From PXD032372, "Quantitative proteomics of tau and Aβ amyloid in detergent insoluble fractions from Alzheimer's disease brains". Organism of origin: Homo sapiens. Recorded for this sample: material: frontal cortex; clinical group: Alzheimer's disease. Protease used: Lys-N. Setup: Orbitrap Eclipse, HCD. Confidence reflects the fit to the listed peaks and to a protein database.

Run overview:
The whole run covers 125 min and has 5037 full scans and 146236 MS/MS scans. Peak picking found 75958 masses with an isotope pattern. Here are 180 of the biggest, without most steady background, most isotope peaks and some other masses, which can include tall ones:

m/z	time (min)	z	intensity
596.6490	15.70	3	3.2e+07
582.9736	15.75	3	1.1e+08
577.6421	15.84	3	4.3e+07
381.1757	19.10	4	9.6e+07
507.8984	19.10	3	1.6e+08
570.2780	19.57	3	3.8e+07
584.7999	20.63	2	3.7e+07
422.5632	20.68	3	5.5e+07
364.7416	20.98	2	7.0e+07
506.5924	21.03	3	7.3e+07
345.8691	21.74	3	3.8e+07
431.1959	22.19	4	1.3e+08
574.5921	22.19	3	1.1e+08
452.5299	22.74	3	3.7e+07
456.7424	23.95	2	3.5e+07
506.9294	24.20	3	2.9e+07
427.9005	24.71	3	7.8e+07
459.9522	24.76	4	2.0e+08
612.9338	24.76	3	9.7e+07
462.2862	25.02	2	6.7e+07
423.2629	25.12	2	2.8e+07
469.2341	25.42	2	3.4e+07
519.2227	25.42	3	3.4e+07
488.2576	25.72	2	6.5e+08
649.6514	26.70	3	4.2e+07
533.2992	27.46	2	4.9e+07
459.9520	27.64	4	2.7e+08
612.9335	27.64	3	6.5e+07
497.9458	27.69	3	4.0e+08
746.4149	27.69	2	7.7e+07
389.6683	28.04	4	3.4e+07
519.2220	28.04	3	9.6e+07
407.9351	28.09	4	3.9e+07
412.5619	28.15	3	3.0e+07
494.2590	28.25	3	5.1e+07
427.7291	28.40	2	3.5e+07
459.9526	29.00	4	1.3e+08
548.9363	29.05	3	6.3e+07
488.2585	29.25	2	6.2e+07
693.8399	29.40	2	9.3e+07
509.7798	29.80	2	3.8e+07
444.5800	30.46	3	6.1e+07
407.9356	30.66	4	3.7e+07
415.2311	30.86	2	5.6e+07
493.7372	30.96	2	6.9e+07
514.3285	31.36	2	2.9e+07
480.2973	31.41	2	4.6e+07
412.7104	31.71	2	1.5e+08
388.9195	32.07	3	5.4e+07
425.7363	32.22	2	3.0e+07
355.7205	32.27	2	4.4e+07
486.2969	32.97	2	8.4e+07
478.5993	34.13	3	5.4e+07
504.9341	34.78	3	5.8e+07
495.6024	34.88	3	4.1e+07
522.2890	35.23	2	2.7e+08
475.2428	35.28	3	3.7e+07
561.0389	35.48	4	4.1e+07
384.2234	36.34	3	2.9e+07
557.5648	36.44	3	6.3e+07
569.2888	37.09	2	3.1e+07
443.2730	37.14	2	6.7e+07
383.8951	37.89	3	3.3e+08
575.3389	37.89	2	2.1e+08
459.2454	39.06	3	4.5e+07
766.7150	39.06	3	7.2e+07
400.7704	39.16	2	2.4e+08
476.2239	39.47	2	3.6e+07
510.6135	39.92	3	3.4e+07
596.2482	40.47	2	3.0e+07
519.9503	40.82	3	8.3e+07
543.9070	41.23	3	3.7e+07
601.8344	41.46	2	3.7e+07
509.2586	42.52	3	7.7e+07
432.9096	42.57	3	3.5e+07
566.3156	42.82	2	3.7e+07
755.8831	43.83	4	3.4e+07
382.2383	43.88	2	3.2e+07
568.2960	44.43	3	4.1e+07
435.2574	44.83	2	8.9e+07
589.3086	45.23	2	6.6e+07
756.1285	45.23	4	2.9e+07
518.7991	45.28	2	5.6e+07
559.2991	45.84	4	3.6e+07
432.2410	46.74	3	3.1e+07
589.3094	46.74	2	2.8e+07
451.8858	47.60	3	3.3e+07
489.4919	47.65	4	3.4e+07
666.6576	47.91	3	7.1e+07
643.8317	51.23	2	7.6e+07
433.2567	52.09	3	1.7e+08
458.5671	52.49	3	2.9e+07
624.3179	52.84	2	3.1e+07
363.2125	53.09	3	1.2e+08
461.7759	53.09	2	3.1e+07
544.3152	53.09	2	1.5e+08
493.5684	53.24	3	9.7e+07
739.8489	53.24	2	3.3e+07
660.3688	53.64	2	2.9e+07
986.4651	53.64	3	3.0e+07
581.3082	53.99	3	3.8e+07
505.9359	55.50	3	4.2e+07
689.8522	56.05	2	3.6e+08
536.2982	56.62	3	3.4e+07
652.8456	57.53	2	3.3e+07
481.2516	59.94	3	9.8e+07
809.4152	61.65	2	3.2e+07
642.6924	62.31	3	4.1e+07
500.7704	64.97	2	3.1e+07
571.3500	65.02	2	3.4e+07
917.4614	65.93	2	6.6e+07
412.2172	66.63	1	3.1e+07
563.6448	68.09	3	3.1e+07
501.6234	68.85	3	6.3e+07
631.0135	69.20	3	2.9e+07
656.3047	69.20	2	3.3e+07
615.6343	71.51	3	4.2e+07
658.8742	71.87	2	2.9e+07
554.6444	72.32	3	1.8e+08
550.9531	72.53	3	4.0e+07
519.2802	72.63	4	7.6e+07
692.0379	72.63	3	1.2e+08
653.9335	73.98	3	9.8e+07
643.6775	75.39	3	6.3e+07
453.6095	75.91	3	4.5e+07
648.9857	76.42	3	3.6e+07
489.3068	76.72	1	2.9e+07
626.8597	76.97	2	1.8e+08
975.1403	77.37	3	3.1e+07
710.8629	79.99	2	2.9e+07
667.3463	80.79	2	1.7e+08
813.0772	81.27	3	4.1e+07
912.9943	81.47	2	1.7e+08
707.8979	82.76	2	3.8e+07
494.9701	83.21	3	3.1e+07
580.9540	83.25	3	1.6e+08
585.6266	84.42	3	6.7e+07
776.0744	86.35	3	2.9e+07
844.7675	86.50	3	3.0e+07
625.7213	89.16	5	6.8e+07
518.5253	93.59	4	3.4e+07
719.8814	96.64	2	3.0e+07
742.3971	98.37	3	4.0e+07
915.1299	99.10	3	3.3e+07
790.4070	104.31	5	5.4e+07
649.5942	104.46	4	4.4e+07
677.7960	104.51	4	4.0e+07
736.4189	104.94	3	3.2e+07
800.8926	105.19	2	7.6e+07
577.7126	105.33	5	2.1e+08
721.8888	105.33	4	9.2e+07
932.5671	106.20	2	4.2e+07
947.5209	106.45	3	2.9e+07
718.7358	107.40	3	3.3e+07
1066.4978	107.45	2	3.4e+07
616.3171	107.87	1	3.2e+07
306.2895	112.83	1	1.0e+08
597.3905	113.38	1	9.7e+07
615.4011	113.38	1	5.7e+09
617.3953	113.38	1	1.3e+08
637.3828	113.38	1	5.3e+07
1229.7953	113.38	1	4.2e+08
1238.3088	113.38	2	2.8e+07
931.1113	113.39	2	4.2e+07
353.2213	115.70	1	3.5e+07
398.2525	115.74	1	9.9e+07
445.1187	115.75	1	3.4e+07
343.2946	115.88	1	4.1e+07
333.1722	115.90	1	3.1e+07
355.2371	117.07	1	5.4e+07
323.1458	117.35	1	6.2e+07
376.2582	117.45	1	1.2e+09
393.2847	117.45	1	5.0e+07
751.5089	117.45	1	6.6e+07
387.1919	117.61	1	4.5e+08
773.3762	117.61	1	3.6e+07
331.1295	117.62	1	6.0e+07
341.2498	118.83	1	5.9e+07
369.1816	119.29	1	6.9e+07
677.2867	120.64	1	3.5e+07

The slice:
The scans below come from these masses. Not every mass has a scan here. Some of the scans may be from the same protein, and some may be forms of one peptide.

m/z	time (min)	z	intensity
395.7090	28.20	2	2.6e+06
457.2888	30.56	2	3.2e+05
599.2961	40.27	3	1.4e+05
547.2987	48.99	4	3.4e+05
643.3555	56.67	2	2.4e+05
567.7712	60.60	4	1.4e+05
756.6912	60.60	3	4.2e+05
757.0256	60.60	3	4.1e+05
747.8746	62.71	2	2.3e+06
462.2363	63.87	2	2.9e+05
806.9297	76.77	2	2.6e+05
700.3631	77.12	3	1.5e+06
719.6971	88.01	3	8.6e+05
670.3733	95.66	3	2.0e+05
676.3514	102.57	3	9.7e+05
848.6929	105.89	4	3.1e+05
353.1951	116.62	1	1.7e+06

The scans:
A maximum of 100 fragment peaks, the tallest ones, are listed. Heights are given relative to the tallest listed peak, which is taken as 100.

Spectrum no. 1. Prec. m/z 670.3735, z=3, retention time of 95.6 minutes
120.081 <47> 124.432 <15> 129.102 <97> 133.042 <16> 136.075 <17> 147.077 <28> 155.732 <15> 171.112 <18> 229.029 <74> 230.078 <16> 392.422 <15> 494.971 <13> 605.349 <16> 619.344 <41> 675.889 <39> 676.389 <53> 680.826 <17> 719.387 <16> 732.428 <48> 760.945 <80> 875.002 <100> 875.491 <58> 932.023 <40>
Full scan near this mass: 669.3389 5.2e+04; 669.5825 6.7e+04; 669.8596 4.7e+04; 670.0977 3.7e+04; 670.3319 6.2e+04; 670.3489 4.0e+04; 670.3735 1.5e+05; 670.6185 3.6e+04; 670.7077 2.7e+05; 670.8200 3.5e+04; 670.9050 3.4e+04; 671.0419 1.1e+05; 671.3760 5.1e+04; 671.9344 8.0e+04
Explained peaks:
m/z 147.077: y2
m/z 171.112: int. LG
m/z 230.078: int. DN
m/z 619.344: b11++
m/z 675.889: b12++
m/z 676.389: b12++ 13C
m/z 732.428: b13++
m/z 760.945: b14++
m/z 875.002: b16++
m/z 932.023: b17++
Sequence: KSAPDQEVRILLLGLDNAG
P(correct): 90%
Runners-up: n/a

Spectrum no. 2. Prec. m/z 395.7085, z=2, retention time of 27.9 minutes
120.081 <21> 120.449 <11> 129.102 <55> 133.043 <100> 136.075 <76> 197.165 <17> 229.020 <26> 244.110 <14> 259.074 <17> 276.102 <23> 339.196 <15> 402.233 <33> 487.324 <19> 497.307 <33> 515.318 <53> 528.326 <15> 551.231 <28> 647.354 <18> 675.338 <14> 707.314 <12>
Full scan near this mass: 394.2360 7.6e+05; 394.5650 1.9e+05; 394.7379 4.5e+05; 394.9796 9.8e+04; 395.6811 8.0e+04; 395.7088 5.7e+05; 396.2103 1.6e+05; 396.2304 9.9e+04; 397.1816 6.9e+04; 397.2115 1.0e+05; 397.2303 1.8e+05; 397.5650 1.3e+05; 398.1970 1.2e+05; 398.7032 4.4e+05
Explained peaks:
m/z 133.043: imm C(cam)
m/z 276.102: y2
m/z 402.233: b4
m/z 487.324: a5
m/z 497.307: b5-H2O
m/z 515.318: b5
m/z 647.354: a6
m/z 675.338: b6
Sequence: KSSVLC[Carbamidomethyl]P
P(correct): 85%
Runners-up: n/a

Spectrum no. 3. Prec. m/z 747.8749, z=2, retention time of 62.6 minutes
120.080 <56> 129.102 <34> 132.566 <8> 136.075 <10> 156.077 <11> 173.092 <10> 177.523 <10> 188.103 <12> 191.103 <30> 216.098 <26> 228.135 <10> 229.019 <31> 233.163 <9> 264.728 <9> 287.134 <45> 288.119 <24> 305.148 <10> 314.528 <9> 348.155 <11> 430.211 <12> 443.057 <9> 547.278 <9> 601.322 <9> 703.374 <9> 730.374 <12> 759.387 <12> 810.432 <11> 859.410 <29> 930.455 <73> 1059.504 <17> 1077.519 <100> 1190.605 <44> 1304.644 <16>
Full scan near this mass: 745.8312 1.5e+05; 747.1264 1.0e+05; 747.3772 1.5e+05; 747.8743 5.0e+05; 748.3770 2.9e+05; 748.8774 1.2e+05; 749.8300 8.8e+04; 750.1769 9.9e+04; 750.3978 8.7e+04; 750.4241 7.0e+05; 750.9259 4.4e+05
Explained peaks:
m/z 120.080: imm F
m/z 173.092: y2-H2O
m/z 188.103: int. NT-CO
m/z 191.103: y2
m/z 216.098: int. NT
m/z 228.135: int. IN
m/z 287.134: y3-H2O
m/z 288.119: y3-NH3
m/z 305.148: y3
m/z 348.155: int. EAF
m/z 430.211: b8++
m/z 547.278: y5-H2O
m/z 601.322: b6
m/z 730.374: b7
m/z 859.410: b8
m/z 930.455: b9
m/z 1059.504: b10-H2O
m/z 1077.519: b10
m/z 1190.605: b11
m/z 1304.644: b12
Sequence: KTASNVEEAFINTA
P(correct): 99%
Runners-up: n/a

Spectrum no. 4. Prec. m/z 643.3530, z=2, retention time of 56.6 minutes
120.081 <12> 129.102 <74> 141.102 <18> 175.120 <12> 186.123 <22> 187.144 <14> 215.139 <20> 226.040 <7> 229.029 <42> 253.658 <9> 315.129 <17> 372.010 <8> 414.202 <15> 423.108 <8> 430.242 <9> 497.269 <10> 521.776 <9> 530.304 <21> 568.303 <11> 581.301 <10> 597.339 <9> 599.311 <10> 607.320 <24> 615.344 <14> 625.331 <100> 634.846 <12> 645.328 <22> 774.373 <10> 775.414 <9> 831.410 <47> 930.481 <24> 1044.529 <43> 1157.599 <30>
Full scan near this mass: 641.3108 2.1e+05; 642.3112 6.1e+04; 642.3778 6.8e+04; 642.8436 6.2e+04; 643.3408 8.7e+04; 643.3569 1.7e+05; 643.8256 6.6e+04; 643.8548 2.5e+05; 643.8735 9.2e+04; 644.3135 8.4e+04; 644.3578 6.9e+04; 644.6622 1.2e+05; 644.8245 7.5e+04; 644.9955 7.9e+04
Explained peaks:
m/z 175.120: y1
m/z 530.304: y5
m/z 634.846: precursor-NH3++
m/z 645.328: y6
m/z 831.410: y7
m/z 930.481: y8
m/z 1044.529: y9
m/z 1157.599: y10
Sequence: KLNVWDIGGQR
P(correct): 99%
Runners-up: n/a

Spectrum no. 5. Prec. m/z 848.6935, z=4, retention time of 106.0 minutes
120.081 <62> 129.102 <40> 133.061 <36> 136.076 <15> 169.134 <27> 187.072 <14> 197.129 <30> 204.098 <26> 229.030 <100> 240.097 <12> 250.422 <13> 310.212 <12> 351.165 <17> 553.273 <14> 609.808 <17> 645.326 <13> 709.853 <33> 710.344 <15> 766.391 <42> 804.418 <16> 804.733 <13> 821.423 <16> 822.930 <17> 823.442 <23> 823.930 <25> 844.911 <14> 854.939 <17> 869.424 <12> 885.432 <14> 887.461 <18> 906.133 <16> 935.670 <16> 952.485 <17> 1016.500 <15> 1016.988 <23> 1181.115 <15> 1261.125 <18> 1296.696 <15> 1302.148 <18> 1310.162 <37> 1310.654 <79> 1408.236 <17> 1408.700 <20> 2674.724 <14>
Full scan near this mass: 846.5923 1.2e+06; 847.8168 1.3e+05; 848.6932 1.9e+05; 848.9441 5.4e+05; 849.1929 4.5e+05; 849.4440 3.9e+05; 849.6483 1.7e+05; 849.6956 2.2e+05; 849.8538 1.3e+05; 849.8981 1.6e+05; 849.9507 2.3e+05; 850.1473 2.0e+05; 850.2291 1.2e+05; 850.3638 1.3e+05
Explained peaks:
m/z 120.081: imm F
m/z 133.061: y1
m/z 187.072: y2-NH3
m/z 204.098: y2
m/z 310.212: int. PVL
m/z 351.165: y3
m/z 553.273: b9++
m/z 609.808: b10++
m/z 645.326: b11++
m/z 709.853: b12++
m/z 766.391: b13++
m/z 822.930: b14++
m/z 887.461: b15++
m/z 906.133: b23+++
m/z 1016.500: b17++
m/z 1310.162: b22++
m/z 1310.654: b22++ 13C
m/z 1408.236: b24++
Sequence: KRFEETGQELAELLEEEKLSC[Carbamidomethyl]VPVLIFAN
P(correct): 99%
Runners-up: n/a

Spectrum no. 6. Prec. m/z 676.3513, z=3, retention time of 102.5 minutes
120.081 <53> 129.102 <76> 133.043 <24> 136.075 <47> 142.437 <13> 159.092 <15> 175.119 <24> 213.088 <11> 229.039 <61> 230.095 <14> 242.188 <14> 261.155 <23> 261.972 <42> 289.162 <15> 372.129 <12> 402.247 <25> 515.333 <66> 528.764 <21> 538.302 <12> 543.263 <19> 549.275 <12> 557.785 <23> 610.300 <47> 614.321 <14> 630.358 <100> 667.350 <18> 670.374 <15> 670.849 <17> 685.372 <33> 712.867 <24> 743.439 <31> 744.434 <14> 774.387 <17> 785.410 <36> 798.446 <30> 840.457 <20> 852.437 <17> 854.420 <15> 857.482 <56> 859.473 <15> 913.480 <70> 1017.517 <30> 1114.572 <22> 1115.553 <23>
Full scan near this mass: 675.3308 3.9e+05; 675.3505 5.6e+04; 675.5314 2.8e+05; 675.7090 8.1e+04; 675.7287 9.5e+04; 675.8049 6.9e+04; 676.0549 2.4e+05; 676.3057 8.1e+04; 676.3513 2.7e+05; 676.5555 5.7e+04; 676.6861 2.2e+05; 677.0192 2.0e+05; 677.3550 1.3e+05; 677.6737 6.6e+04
Explained peaks:
m/z 120.081: imm F
m/z 133.043: imm C(cam)
m/z 136.075: imm Y
m/z 175.119: y1
m/z 213.088: int. DP
m/z 289.162: y2
m/z 402.247: y3
m/z 515.333: y4
m/z 538.302: b4
m/z 549.275: y9-NH3++
m/z 557.785: y9++
m/z 630.358: y5
m/z 667.350: b5-H2O
m/z 685.372: b5
m/z 743.439: y6
m/z 798.446: b6
m/z 840.457: y7-NH3
m/z 857.482: y7
m/z 913.480: b7
m/z 1017.517: y8
m/z 1114.572: y9
Sequence: KYVFFLDPC[Carbamidomethyl]NLDLINR
P(correct): 99%
Runners-up: n/a

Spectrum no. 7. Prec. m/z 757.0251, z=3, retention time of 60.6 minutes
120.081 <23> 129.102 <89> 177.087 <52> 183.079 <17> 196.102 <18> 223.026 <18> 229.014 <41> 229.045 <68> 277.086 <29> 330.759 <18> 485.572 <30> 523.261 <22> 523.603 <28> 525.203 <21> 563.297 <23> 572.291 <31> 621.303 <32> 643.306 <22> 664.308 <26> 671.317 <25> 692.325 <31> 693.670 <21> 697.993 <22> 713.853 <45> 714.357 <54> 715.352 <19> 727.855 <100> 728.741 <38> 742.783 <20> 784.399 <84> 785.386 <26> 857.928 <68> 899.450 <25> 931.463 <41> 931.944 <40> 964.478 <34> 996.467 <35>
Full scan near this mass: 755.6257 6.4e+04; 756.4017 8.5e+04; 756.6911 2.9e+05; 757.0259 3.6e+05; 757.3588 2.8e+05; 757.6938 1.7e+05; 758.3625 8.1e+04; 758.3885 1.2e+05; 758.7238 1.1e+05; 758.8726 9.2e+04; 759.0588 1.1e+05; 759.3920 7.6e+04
Explained peaks:
m/z 120.081: imm F
m/z 177.087: y2
m/z 525.203: int. FM[Oxidation]ET
m/z 671.317: b12++
m/z 727.855: b13++
m/z 784.399: b14++
m/z 857.928: b15++
m/z 931.463: b16++
Sequence: KEEGEAFAREHGLIFM[Oxidation]ETSA selected as M+1
P(correct): 90%
Runners-up: n/a

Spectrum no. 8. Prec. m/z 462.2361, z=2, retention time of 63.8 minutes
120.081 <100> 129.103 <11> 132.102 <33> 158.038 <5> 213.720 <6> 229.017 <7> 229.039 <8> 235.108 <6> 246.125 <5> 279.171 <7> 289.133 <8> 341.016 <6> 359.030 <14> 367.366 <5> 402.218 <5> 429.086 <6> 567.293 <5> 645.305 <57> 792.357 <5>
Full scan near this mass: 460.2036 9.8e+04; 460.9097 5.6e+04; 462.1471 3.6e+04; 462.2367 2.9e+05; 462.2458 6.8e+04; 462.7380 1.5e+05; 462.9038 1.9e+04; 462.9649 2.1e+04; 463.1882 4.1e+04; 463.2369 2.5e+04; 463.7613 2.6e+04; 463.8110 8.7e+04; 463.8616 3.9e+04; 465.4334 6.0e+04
Explained peaks:
m/z 120.081: imm F
m/z 132.102: y1
m/z 279.171: y2
m/z 289.133: b2
m/z 402.218: b3
m/z 645.305: b5
Sequence: KC[Carbamidomethyl]IQDFL
P(correct): 95%
Runners-up: n/a

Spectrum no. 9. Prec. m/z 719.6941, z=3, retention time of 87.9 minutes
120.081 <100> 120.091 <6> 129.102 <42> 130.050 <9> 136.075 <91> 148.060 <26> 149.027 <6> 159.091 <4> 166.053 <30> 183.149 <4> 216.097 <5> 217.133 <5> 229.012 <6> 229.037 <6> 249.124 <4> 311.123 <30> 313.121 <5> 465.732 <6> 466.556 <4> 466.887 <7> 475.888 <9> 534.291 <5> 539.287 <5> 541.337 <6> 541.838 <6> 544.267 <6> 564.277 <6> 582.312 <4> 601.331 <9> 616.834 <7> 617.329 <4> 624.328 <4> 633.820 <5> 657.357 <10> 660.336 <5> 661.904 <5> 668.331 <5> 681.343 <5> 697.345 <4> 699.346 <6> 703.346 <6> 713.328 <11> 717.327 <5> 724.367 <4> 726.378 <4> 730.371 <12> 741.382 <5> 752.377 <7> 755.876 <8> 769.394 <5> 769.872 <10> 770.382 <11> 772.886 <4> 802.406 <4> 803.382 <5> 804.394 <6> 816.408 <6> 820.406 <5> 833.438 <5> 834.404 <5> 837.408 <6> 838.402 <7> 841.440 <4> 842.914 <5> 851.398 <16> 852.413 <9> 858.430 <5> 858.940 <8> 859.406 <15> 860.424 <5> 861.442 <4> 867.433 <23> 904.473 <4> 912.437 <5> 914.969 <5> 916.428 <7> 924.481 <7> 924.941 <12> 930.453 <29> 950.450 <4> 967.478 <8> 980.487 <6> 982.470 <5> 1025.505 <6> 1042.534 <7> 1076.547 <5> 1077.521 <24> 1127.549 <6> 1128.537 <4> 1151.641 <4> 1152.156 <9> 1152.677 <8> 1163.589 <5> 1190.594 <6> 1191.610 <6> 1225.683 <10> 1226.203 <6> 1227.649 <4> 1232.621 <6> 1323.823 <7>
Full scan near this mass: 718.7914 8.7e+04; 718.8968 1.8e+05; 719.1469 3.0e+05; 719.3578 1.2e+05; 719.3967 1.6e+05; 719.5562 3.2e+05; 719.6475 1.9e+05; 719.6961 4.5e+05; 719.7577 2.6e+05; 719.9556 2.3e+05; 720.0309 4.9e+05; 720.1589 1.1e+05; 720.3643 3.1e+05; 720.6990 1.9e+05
Compared with scan 3, this peptide measures about 662.33 Da heavier. Shared peaks include scan 3's b6, b7, b8, b9, b10 and b11. Shifted by that mass: that scan's y3 to 967.478 (y8 here).
Explained peaks:
m/z 120.081: imm F
m/z 130.050: y1-H2O
m/z 136.075: imm Y
m/z 148.060: y1
m/z 216.097: int. NT
m/z 311.123: y2
m/z 465.732: b9++
m/z 534.291: int. KEIY
m/z 601.331: b6
m/z 681.343: y5
m/z 703.346: b13++
m/z 730.371: b7
m/z 752.377: y6
m/z 769.872: y13-H2O++
m/z 858.430: b16-H2O++
m/z 858.940: b16-NH3++
m/z 859.406: b8
m/z 867.433: b16++
m/z 912.437: b9-H2O
m/z 914.969: b17-H2O++
m/z 930.453: b9
m/z 950.450: y8-NH3
m/z 967.478: y8
m/z 1077.521: b10
m/z 1190.594: b11
m/z 1227.649: y10
Sequence: KTASNVEEAFINTAKEIYE
P(correct): 99%
Runners-up: n/a

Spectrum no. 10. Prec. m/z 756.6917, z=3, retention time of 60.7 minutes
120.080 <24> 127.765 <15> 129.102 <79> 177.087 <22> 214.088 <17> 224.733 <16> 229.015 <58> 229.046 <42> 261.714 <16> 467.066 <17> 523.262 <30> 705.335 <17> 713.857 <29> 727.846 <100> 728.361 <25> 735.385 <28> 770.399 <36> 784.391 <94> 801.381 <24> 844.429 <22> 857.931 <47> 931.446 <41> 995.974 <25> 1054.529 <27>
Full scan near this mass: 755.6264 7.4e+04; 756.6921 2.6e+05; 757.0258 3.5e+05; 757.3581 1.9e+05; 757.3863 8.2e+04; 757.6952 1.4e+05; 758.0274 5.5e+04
Explained peaks:
m/z 120.080: imm F
m/z 177.087: y2
m/z 727.846: b13++
m/z 784.391: b14++
m/z 857.931: b15++
m/z 931.446: b16++
m/z 995.974: b17++
Sequence: KEEGEAFAREHGLIFM[Oxidation]ETSA
P(correct): 90%
Runners-up: n/a

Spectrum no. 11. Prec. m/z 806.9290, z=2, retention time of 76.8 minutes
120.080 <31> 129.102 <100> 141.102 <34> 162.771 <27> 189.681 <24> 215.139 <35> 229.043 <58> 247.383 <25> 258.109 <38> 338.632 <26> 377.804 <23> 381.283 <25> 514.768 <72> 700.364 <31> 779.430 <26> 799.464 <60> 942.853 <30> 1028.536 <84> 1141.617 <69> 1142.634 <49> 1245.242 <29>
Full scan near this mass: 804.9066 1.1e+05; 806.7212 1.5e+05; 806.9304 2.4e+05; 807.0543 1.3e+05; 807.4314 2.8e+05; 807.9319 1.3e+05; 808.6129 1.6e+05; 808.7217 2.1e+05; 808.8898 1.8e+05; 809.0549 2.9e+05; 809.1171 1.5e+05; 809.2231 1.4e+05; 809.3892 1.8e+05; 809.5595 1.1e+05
Explained peaks:
m/z 215.139: y2
m/z 514.768: b10++
m/z 799.464: b8
m/z 1028.536: b10
m/z 1141.617: b11
Sequence: KGLATSLQNDLQEVP
P(correct): 90%
Runners-up: n/a

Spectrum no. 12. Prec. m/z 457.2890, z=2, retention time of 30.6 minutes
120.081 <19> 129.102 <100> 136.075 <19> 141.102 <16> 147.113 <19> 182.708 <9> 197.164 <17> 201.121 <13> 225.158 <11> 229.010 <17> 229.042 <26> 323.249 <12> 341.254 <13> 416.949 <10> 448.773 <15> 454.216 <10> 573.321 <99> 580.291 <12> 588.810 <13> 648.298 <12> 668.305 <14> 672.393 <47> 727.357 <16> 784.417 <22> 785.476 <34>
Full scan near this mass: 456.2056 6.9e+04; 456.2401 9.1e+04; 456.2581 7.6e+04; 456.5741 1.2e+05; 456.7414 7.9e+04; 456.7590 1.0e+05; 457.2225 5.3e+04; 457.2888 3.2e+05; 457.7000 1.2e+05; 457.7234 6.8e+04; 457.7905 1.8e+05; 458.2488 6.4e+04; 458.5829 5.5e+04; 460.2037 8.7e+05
Explained peaks:
m/z 129.102: y1-H2O
m/z 147.113: y1
m/z 201.121: int. SL
m/z 225.158: b2-NH3
m/z 341.254: b3
m/z 448.773: precursor-NH3++
m/z 573.321: y5
m/z 672.393: y6
m/z 785.476: y7
Sequence: KLVPESLK
P(correct): 98%
Runners-up: n/a

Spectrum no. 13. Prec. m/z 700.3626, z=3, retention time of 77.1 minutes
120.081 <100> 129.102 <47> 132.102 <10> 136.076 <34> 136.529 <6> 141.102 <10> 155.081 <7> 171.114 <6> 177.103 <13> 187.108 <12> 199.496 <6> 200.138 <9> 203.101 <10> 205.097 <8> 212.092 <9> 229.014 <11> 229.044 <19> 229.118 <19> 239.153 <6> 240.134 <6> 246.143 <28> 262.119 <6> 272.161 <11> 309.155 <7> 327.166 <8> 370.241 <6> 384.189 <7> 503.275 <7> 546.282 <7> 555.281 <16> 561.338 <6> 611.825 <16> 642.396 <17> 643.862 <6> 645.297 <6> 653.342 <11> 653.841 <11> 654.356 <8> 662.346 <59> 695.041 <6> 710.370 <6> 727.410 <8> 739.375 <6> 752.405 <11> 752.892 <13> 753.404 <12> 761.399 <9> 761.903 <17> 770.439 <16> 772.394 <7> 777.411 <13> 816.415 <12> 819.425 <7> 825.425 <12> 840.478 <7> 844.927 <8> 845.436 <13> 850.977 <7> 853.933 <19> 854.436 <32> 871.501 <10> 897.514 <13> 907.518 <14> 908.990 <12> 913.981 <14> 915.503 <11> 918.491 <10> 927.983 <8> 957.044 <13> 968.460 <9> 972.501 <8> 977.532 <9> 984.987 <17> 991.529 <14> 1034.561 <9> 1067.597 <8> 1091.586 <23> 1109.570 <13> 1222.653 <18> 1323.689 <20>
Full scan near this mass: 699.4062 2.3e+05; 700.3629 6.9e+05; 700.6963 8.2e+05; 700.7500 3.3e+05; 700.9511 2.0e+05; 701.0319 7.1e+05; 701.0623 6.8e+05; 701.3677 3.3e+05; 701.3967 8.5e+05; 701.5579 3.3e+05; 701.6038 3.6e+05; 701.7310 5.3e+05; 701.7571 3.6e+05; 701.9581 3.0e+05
Explained peaks:
m/z 120.081: b2-H2O++
m/z 132.102: y1
m/z 177.103: int. GF-CO
m/z 205.097: int. GF
m/z 229.118: y2-NH3
m/z 239.153: b2-H2O
m/z 240.134: b2-NH3
m/z 246.143: y2
m/z 262.119: int. FN
m/z 309.155: int. PTQ-H2O
m/z 327.166: int. PTQ
m/z 370.241: b3
m/z 384.189: int. PTQG
m/z 546.282: b10-H2O++
m/z 555.281: b10++
m/z 611.825: b11++
m/z 645.297: int. PTQGFN
m/z 653.342: b12-H2O++
m/z 653.841: b12-NH3++
m/z 662.346: b12++
m/z 752.405: b14-H2O++
m/z 752.892: b14-NH3++
m/z 761.399: b14++
m/z 772.394: b7
m/z 816.415: b15-H2O++
m/z 825.425: b15++
m/z 844.927: b16-H2O++
m/z 845.436: b16-NH3++
m/z 853.933: b16++
m/z 854.436: b16++ 13C
m/z 972.501: b9
m/z 1109.570: b10
m/z 1222.653: b11
m/z 1323.689: b12
Sequence: KQLASEDISHITPTQGFNI
P(correct): 99%
Runners-up: n/a
Likely also present: KVNNASLIGLGYTQTLRPGV/3 at m/z 701.06, with y3 272.161, y6 642.396, b7 727.410, y8 871.501, b9 897.514, y9 1034.561, y10 1091.586

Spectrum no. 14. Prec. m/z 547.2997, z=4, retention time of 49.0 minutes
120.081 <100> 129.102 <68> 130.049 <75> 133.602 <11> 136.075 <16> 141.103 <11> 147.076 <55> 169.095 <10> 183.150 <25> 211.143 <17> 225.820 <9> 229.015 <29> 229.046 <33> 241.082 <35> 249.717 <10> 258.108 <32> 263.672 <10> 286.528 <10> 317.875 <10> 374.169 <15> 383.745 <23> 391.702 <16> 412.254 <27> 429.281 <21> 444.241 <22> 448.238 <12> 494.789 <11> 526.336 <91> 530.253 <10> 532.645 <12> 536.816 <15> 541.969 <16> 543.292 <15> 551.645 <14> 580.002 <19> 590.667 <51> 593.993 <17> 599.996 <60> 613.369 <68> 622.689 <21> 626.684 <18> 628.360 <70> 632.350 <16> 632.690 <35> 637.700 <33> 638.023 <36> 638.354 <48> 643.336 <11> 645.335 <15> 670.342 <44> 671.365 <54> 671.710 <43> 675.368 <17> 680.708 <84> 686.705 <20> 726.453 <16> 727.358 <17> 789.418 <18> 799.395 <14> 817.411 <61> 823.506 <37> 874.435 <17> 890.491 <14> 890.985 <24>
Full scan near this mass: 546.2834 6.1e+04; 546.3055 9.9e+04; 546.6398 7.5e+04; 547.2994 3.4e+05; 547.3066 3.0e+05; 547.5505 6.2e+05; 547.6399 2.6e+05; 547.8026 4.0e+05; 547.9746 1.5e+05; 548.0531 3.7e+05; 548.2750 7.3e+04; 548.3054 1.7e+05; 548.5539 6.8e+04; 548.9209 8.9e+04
Explained peaks: none
Sequence: not identified

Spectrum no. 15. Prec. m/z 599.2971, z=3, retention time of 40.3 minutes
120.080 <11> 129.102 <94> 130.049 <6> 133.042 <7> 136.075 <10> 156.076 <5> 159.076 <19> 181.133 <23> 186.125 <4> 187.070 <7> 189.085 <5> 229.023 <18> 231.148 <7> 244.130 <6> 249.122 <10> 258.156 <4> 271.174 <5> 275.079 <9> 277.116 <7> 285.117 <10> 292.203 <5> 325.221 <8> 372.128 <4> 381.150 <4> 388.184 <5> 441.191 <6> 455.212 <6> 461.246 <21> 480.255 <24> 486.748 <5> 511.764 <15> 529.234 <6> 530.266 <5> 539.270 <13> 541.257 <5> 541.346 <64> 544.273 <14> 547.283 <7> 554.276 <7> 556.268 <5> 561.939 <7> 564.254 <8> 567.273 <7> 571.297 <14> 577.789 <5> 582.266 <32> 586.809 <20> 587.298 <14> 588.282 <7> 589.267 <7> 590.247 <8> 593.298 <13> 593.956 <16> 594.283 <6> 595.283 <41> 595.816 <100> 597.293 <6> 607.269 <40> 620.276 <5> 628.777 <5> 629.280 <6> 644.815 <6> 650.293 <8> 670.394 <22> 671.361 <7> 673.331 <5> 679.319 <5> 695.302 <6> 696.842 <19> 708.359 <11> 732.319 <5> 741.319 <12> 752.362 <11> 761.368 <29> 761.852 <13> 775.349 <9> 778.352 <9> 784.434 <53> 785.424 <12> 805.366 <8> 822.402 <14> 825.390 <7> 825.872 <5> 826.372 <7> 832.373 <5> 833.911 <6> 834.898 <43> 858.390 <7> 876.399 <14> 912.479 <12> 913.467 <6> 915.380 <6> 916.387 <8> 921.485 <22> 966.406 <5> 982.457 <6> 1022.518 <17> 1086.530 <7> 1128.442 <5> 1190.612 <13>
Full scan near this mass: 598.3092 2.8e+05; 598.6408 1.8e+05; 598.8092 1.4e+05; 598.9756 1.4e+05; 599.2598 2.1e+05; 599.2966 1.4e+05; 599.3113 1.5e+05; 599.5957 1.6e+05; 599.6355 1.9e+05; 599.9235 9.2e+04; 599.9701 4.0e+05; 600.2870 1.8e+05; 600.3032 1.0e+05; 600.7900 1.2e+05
Explained peaks: none
Sequence: unidentified

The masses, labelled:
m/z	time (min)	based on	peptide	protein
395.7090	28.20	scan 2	KSSVLC[Carbamidomethyl]P	SLC44A1
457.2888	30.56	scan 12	KLVPESLK	SPART
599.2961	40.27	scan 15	unlabelled	-
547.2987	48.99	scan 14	unlabelled	-
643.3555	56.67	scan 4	KLNVWDIGGQR	ARL3
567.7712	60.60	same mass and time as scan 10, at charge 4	KEEGEAFAREHGLIFM[Oxidation]ETSA	RAB2A
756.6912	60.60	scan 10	KEEGEAFAREHGLIFM[Oxidation]ETSA	RAB2A
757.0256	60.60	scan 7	KEEGEAFAREHGLIFM[Oxidation]ETSA selected as M+1	RAB2A
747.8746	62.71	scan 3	KTASNVEEAFINTA	RAB2A
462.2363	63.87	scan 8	KC[Carbamidomethyl]IQDFL	KCTD16
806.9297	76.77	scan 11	KGLATSLQNDLQEVP	SPART
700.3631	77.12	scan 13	KQLASEDISHITPTQGFNI	ARL3
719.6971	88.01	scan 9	KTASNVEEAFINTAKEIYE	RAB2A
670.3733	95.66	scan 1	KSAPDQEVRILLLGLDNAG	ARL3
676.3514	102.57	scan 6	KYVFFLDPC[Carbamidomethyl]NLDLINR	SLC44A1
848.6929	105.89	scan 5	KRFEETGQELAELLEEEKLSC[Carbamidomethyl]VPVLIFAN	ARL3
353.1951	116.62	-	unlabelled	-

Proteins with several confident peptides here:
- Scans 1, 4, 5 and 13: 4 peptides of ADP-ribosylation factor-like protein 3 (ARL3, P36405). These scans cover residues 11-29, 35-53, 62-72 and 98-126 of its 182 residues.
- Scans 2 and 6: 2 peptides of Choline transporter-like protein 1 (SLC44A1, Q8WWI5). These scans cover residues 90-105 and 154-160 of its 657 residues.
- Scans 3, 7, 9 and 10: 3 peptides of Ras-related protein Rab-2A (RAB2A, P61019). These scans cover residues 131-169 of its 212 residues.
- Scans 11 and 12: 2 peptides of Spartin (SPART, Q8N0X7). These scans cover residues 97-111 and 519-526 of its 666 residues.